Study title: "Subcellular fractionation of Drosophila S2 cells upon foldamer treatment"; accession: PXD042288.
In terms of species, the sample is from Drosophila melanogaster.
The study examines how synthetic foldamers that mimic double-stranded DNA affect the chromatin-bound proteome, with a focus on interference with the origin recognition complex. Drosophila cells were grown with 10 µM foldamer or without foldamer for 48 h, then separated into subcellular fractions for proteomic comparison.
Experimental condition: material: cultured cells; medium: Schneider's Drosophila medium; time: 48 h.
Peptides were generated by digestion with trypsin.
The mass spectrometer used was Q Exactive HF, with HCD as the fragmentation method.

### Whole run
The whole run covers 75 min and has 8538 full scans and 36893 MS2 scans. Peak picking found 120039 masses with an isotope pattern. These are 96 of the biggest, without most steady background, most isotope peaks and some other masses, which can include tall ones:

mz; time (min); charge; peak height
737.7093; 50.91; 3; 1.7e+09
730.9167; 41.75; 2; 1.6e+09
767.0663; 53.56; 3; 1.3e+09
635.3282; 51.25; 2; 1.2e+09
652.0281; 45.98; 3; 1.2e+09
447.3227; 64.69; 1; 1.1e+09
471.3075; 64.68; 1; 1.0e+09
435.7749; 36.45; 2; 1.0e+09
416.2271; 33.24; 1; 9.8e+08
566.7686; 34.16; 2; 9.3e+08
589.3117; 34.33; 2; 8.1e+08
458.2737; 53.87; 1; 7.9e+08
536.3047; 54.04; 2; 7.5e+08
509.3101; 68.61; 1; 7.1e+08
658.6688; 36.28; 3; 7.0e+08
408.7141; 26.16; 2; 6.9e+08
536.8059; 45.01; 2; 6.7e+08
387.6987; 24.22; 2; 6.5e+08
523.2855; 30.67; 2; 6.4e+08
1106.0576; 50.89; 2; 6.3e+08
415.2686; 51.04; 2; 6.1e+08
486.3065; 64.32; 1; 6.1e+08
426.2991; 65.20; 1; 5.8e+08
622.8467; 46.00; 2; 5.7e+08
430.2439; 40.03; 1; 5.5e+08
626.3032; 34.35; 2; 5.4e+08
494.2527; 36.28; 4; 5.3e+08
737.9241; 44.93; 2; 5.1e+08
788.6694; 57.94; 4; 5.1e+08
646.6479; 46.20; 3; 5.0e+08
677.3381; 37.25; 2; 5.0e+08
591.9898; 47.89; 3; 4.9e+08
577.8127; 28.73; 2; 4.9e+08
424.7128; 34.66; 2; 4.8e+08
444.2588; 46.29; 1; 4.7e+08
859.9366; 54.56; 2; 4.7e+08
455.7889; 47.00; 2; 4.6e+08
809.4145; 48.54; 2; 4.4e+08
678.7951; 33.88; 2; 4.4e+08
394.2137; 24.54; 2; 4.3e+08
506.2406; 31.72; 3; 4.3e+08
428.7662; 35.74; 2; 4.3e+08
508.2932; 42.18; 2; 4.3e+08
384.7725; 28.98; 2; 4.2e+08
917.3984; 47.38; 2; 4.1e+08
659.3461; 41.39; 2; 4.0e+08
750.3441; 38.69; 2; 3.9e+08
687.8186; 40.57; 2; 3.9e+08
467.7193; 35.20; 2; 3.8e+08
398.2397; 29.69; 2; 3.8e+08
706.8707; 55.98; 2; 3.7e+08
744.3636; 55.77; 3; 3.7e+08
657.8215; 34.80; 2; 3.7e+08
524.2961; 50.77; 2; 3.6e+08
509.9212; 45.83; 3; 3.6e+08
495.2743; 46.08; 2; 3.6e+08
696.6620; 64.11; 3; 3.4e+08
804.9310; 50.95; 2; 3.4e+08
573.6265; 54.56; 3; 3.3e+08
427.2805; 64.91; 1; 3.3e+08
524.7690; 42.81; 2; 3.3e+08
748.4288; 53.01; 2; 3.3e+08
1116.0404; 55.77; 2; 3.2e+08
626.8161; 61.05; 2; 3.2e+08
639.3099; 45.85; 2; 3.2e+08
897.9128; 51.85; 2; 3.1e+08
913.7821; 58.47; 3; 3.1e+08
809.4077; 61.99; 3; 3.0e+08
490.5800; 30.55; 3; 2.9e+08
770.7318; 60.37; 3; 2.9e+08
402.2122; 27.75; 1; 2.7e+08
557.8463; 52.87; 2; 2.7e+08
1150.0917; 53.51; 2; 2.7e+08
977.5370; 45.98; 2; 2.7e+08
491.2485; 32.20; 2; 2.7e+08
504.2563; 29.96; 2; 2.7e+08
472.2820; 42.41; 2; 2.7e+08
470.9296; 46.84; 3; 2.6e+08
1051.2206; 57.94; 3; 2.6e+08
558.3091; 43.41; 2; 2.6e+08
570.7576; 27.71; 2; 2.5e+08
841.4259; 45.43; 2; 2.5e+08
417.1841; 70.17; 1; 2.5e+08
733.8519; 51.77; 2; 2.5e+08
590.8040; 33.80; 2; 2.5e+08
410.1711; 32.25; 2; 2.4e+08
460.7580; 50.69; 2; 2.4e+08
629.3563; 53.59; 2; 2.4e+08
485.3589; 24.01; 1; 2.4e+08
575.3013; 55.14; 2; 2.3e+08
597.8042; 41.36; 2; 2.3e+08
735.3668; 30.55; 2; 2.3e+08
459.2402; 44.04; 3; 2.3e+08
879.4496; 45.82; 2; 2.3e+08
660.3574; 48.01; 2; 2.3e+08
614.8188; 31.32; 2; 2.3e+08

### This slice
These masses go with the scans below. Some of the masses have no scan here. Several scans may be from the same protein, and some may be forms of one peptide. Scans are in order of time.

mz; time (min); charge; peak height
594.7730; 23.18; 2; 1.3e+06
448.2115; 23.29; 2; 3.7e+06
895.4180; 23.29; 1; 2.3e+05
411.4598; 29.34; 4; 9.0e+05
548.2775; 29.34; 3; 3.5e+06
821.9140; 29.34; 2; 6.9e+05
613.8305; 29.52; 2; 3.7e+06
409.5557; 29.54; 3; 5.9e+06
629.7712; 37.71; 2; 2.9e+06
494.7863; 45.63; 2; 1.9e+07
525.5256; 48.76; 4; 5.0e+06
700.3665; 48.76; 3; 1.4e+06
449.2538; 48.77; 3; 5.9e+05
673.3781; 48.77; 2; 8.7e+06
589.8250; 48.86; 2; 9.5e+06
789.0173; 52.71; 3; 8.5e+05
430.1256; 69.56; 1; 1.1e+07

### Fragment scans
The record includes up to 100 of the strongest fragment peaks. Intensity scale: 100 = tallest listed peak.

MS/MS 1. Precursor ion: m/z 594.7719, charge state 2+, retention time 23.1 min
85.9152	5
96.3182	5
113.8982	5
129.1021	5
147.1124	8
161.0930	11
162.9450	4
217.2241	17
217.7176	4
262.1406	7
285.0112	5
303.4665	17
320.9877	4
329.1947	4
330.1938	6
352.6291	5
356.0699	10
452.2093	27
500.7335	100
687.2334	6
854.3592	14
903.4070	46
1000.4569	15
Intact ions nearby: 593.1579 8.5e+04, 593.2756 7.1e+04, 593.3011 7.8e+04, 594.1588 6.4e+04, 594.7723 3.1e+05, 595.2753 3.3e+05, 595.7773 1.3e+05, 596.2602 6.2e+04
Best hit: TSPPEAGESADK (fair)
Interpreted peaks: 129.10 [y1-H2O], 147.11 [y1], 161.09 [a2], 262.14 [y2], 452.21 [y9++], 500.73 [y10++], 903.41 [y9], 1000.46 [y10]

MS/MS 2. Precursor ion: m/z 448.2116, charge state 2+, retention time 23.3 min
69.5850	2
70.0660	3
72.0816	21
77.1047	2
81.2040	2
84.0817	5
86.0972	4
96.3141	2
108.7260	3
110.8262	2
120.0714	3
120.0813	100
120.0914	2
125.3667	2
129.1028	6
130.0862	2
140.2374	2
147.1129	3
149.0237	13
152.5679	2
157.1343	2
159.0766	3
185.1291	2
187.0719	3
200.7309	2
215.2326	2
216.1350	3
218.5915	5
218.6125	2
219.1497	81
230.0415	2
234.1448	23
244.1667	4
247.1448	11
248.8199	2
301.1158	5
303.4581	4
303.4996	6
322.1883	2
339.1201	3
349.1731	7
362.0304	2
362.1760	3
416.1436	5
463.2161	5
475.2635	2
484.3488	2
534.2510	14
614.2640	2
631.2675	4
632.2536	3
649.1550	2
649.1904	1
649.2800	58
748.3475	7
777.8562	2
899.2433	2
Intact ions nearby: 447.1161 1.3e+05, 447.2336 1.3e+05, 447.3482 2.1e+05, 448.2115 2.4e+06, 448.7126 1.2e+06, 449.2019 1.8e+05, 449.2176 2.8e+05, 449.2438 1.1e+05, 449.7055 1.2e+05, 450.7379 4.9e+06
Best hit: FVDANDSK (firm)
Interpreted peaks: 72.08 [imm. V], 84.08 [imm. K-NH3], 120.08 [imm. F], 129.10 [y1-H2O], 130.09 [y1-NH3], 147.11 [y1], 159.08 [DA-CO internal], 187.07 [DA internal], 216.14 [y2-H2O], 219.15 [a2], 234.14 [y2], 247.14 [b2], 301.12 [DAN internal], 349.17 [y3], 362.18 [b3], 416.14 [DAND internal], 463.22 [y4], 534.25 [y5], 631.27 [y6-H2O], 632.25 [y6-NH3], 649.28 [y6], 748.35 [y7]

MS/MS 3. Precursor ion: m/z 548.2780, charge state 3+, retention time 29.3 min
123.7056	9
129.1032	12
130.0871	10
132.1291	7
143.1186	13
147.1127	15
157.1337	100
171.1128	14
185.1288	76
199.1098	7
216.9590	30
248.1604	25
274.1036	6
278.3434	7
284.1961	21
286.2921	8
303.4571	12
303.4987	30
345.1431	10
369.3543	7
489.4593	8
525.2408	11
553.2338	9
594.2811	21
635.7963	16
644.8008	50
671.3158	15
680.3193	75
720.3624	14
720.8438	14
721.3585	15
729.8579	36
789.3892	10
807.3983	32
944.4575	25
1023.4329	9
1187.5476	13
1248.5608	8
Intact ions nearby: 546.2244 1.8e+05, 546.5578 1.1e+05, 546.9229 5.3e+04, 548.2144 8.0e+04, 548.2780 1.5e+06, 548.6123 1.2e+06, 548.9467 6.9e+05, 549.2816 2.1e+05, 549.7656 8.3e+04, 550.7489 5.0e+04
Best hit: ALVATGDAHSHTSFTK (firm)
Interpreted peaks: 129.10 [y1-H2O], 130.09 [y1-NH3], 143.12 [VA-CO internal], 147.11 [y1], 157.13 [a2], 171.11 [VA internal], 185.13 [b2], 248.16 [y2], 274.10 [TGD internal], 284.20 [b3], 345.14 [ATGD internal], 594.28 [y11++], 635.80 [y12-H2O++], 644.80 [y12++], 671.32 [y13-H2O++], 680.32 [y13++], 720.36 [y6], 720.84 [y14-H2O++], 729.86 [y14++], 789.39 [y7-H2O], 807.40 [y7], 944.46 [y8], 1187.55 [y11]

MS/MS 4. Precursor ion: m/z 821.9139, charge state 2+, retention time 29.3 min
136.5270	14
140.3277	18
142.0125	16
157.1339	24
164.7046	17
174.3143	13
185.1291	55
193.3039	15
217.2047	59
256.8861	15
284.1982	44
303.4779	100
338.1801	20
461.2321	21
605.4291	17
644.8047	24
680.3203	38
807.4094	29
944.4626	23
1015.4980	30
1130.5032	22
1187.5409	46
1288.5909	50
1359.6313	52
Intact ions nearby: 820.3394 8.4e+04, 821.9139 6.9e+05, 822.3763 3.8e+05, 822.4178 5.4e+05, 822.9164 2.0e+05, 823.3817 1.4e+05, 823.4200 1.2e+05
The same neutral mass as scan 3, at another charge and at about the same time. The peaks in common include that scan's b2, b3, y7, y8, y11, y12++ and y13++.
Best hit: ALVATGDAHSHTSFTK (firm)
Interpreted peaks: 157.13 [a2], 185.13 [b2], 284.20 [b3], 644.80 [y12++], 680.32 [y13++], 807.41 [y7], 944.46 [y8], 1015.50 [y9], 1187.54 [y11], 1288.59 [y12], 1359.63 [y13]

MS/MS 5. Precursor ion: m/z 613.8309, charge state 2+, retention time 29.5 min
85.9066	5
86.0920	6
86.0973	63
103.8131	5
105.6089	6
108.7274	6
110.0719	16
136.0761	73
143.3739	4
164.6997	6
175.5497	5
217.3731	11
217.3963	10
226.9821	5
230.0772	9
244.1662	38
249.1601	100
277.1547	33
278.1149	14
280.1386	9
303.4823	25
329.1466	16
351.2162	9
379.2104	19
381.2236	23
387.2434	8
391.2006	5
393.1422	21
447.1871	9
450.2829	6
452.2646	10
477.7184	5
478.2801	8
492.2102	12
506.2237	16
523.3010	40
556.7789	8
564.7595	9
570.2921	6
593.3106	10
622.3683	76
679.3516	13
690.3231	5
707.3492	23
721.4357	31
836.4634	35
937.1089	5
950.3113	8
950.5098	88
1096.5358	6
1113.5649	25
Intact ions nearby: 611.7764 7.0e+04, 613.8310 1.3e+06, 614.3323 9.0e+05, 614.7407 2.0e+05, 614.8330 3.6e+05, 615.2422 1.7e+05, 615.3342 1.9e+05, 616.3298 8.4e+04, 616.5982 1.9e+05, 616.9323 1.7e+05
Best hit: IYNDVVAAHPK (firm)
Interpreted peaks: 86.10 [imm. L/I], 110.07 [imm. H], 136.08 [imm. Y], 230.08 [ND internal], 244.17 [y2], 249.16 [a2], 277.15 [b2], 278.11 [YN internal], 280.14 [AAH internal], 329.15 [NDV internal], 379.21 [VAAH internal], 381.22 [y3], 391.20 [b3], 393.14 [YND internal], 452.26 [y4], 492.21 [YNDV internal], 506.22 [b4], 523.30 [y5], 622.37 [y6], 721.44 [y7], 836.46 [y8], 950.51 [y9], 1096.54 [y10-NH3], 1113.56 [y10]

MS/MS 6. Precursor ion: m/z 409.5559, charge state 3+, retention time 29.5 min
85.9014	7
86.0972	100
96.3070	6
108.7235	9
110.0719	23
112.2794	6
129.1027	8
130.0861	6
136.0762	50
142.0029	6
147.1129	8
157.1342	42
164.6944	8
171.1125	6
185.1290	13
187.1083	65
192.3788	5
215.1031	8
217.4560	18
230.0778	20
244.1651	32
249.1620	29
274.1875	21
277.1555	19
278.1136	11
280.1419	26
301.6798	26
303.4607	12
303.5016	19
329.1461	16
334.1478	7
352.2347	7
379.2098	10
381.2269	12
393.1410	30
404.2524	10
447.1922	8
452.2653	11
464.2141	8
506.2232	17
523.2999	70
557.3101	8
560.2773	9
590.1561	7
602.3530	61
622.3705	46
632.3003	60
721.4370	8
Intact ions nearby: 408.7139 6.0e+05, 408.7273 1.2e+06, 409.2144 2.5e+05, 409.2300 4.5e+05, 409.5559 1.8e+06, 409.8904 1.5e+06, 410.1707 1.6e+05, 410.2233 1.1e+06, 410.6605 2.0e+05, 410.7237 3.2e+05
Same neutral mass as scan 5, at another charge and at about the same time. Recurring here: scan 5's b2, b4, y2, y3, y4, y5, y6 and y7.
Best hit: IYNDVVAAHPK (firm)
Interpreted peaks: 86.10 [imm. L/I], 110.07 [imm. H], 129.10 [y1-H2O], 130.09 [y1-NH3], 136.08 [imm. Y], 147.11 [y1], 171.11 [VA internal], 187.11 [DV-CO internal], 215.10 [DV internal], 230.08 [ND internal], 244.17 [y2], 249.16 [a2], 277.16 [b2], 278.11 [YN internal], 280.14 [AAH internal], 329.15 [NDV internal], 379.21 [VAAH internal], 381.23 [y3], 393.14 [YND internal], 452.27 [y4], 506.22 [b4], 523.30 [y5], 622.37 [y6], 721.44 [y7]

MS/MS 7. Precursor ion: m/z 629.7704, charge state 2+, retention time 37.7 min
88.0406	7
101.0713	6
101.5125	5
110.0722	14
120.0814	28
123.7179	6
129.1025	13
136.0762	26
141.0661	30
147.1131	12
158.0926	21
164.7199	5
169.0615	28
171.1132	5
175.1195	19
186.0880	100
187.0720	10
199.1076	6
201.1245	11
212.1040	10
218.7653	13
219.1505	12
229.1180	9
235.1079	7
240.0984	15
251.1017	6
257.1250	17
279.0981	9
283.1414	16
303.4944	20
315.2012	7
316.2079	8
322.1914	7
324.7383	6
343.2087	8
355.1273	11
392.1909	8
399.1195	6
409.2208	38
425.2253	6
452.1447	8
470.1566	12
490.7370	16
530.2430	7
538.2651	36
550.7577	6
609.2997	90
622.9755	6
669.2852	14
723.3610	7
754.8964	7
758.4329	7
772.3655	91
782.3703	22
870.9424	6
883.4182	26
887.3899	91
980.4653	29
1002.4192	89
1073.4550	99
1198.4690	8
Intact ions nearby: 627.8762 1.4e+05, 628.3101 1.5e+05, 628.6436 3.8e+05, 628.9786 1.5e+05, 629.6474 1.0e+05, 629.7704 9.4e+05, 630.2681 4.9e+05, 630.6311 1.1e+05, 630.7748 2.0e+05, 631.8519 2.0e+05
Best hit: ANADDYAESFR (firm)
Interpreted peaks: 88.04 [imm. D], 120.08 [imm. F], 136.08 [imm. Y], 158.09 [a2], 169.06 [b2-NH3], 175.12 [y1], 186.09 [b2], 187.07 [AD internal], 235.11 [YA internal], 240.10 [b3-NH3], 251.10 [DY-CO internal], 257.13 [b3], 279.10 [DY internal], 322.19 [y2], 355.13 [b4-NH3], 392.19 [y3-NH3], 409.22 [y3], 470.16 [b5-NH3], 538.27 [y4], 609.30 [y5], 772.37 [y6], 887.39 [y7], 1002.42 [y8], 1073.46 [y9]

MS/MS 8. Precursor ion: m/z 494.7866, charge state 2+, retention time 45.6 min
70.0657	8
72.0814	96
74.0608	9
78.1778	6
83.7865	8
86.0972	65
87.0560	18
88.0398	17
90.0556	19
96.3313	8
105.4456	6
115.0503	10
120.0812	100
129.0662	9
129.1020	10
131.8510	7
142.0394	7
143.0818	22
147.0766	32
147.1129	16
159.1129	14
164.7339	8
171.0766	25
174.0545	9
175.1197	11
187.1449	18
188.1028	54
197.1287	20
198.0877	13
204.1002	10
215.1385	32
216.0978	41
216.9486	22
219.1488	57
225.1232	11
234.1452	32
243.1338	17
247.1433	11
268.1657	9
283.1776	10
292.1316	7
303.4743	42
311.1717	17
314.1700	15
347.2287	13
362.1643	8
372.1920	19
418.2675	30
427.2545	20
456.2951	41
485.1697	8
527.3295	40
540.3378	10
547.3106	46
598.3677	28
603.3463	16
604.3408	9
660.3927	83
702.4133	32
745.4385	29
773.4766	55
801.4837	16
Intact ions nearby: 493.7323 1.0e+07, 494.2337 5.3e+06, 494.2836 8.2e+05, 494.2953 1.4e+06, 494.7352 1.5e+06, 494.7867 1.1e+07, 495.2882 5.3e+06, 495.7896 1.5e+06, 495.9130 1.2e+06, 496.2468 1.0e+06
Best hit: NTLIEALSK (firm)
Interpreted peaks: 74.06 [imm. T], 86.10 [imm. L/I], 87.06 [a1], 129.10 [y1-H2O], 147.11 [y1], 188.10 [a2], 198.09 [b2-H2O], 216.10 [b2], 234.15 [y2], 311.17 [b3-H2O], 314.17 [IEA internal], 347.23 [y3], 418.27 [y4], 427.25 [LIEA internal], 547.31 [y5], 660.39 [y6], 773.48 [y7]
Apparently also in the isolation window: ELFAAPIAR, 2+, precursor 494.28. Ions: 175.12 [y1], 243.13 [b2], 456.30 [y4], 527.33 [y5], 598.37 [y6], 745.44 [y7]

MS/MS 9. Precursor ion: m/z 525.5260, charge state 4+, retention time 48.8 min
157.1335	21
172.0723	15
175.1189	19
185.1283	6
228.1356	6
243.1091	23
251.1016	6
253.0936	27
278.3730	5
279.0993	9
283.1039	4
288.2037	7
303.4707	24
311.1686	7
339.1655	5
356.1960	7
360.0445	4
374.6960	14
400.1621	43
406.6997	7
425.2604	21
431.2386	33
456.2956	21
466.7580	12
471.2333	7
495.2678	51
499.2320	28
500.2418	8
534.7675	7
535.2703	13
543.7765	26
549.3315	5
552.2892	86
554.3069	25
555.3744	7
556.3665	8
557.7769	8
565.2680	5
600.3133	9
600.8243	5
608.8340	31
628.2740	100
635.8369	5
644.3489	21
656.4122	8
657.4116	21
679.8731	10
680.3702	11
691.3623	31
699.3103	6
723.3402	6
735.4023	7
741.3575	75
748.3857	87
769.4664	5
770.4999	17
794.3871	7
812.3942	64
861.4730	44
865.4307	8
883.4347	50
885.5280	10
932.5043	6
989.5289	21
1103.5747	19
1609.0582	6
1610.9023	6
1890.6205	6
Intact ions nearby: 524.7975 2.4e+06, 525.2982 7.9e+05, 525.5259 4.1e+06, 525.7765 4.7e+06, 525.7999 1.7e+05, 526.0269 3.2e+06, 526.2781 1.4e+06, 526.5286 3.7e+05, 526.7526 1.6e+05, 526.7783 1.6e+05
Best hit: DHFVELAAINGALGHEHIR (firm)
Interpreted peaks: 157.13 [LA-CO internal], 172.07 [NG internal], 175.12 [y1], 185.13 [LA internal], 228.14 [IN internal], 243.11 [NGA internal], 253.09 [b2], 288.20 [y2], 356.20 [AING internal], 374.70 [y6++], 400.16 [b3], 406.70 [b7++], 425.26 [y3], 431.24 [y7++], 466.76 [y8++], 471.23 [a4], 495.27 [y9++], 499.23 [b4], 543.78 [y10-NH3++], 552.29 [y10++], 554.31 [y4], 600.31 [y11-NH3++], 608.83 [y11++], 628.27 [b5], 635.84 [y12-NH3++], 644.35 [y12++], 679.87 [y13++], 680.37 [y13++ iso1], 691.36 [y5], 723.34 [b6-H2O], 741.36 [b6], 748.39 [y6], 794.39 [b7-H2O], 812.39 [b7], 861.47 [y7], 865.43 [b8-H2O], 883.43 [b8], 932.50 [y8], 989.53 [y9], 1103.57 [y10]

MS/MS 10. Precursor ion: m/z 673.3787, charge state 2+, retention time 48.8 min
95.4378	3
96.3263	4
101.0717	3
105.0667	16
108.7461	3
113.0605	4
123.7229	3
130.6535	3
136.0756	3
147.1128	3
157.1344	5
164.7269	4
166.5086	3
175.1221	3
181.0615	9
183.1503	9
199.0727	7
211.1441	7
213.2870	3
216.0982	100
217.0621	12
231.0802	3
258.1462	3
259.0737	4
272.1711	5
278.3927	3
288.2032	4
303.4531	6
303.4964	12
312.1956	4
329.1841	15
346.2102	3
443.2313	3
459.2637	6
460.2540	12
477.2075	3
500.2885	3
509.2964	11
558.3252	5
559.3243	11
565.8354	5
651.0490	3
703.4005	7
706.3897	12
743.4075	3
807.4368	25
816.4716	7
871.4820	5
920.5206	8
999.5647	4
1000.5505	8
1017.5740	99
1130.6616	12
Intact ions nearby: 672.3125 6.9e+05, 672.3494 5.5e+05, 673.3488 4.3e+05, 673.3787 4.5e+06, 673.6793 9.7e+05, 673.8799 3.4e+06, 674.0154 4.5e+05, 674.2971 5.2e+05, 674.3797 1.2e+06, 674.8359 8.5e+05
Best hit: SQLPLTFVNAQK (firm)
Interpreted peaks: 101.07 [imm. Q], 147.11 [y1], 183.15 [LP-CO internal], 199.07 [b2-NH3], 211.14 [LP internal], 216.10 [b2], 258.15 [y2-NH3], 312.20 [PLT internal], 329.18 [b3], 346.21 [y3], 443.23 [y4-NH3], 459.26 [PLTF internal], 460.25 [y4], 500.29 [y9-H2O++], 509.30 [y9++], 559.32 [y5], 565.84 [y10++], 706.39 [y6], 807.44 [y7], 920.52 [y8], 999.56 [y9-H2O], 1000.55 [b9], 1017.57 [y9], 1130.66 [y10]

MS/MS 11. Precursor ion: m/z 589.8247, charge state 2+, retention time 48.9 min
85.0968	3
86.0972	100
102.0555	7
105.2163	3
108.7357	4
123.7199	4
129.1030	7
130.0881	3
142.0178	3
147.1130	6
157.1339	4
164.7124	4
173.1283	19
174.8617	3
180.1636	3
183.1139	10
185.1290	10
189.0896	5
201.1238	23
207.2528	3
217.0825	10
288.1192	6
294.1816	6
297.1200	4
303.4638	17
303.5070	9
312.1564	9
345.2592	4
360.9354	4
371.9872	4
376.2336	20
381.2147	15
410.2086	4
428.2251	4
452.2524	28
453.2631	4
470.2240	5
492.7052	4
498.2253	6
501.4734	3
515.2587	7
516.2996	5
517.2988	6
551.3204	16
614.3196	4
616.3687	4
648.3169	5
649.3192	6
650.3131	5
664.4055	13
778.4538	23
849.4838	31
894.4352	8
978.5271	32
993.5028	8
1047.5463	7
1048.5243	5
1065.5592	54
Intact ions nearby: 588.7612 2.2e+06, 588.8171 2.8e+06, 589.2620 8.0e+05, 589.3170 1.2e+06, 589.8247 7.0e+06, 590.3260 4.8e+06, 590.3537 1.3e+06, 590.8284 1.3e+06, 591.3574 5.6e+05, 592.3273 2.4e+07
Best hit: ISEANLVASFK (firm)
Interpreted peaks: 86.10 [imm. L/I], 102.06 [imm. E], 129.10 [y1-H2O], 130.09 [y1-NH3], 147.11 [y1], 173.13 [a2], 183.11 [b2-H2O], 201.12 [b2], 217.08 [SE internal], 288.12 [SEA internal], 294.18 [y2], 312.16 [b3-H2O], 381.21 [y3], 452.25 [y4], 498.23 [b5-NH3], 551.32 [y5], 664.41 [y6], 778.45 [y7], 849.48 [y8], 978.53 [y9], 1047.55 [y10-H2O], 1048.52 [y10-NH3], 1065.56 [y10]

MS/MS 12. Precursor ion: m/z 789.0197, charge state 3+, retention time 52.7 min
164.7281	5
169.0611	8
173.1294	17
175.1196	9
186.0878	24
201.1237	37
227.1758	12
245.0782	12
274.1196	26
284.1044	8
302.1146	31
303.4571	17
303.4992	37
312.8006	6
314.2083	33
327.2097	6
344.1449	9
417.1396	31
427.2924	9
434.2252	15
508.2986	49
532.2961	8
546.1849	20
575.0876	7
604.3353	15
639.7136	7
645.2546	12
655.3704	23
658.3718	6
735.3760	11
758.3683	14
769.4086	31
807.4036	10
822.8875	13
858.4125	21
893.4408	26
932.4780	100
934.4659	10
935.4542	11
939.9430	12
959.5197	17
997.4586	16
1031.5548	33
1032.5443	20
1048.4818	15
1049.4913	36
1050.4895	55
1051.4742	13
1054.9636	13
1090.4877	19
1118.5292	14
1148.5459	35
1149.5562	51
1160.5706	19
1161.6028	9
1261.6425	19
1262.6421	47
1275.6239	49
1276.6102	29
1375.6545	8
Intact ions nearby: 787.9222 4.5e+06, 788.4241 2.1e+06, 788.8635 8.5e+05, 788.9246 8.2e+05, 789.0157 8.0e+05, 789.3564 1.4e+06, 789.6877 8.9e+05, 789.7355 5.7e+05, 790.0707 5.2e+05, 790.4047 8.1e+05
Best hit: ANADDYAESFRDFQC[+58.0055]SQIVK (good)
Interpreted peaks: 169.06 [b2-NH3], 186.09 [b2], 735.38 [y6], 758.37 [y12++], 822.89 [y13++], 858.41 [y14++], 939.94 [y15++], 997.46 [y16++], 1054.96 [y17++], 1090.49 [y18++]

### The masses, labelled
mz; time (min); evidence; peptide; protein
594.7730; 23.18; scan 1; TSPPEAGESADK (uncertain); TppII, if the peptide is right
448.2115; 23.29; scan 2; FVDANDSK; TppII
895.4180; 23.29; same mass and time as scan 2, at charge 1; FVDANDSK; TppII
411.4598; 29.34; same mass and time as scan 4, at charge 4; ALVATGDAHSHTSFTK; TppII
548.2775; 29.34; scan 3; ALVATGDAHSHTSFTK; TppII
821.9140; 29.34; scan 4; ALVATGDAHSHTSFTK; TppII
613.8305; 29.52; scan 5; IYNDVVAAHPK; TppII
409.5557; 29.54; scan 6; IYNDVVAAHPK; TppII
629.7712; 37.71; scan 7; ANADDYAESFR; TppII
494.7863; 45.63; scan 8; NTLIEALSK; TppII
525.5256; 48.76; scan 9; DHFVELAAINGALGHEHIR; TppII
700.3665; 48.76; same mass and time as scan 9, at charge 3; DHFVELAAINGALGHEHIR; TppII
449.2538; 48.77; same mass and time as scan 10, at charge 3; SQLPLTFVNAQK; TppII
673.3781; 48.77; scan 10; SQLPLTFVNAQK; TppII
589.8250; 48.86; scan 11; ISEANLVASFK; TppII
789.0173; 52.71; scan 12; ANADDYAESFRDFQC[+58.0055]SQIVK; TppII
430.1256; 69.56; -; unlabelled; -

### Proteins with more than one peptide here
- Scans 2, 3, 4, 5, 6, 7, 8, 9, 10, 11 and 12: 9 peptides of Tripeptidyl-peptidase 2 (TppII, Q9V6K1). These scans cover residues 980-995, 1018-1028, 1188-1207, 1216-1226, 1245-1256, 1325-1333, 1365-1372 and 1405-1423 of its 1441 residues. Scan 1 may belong here too.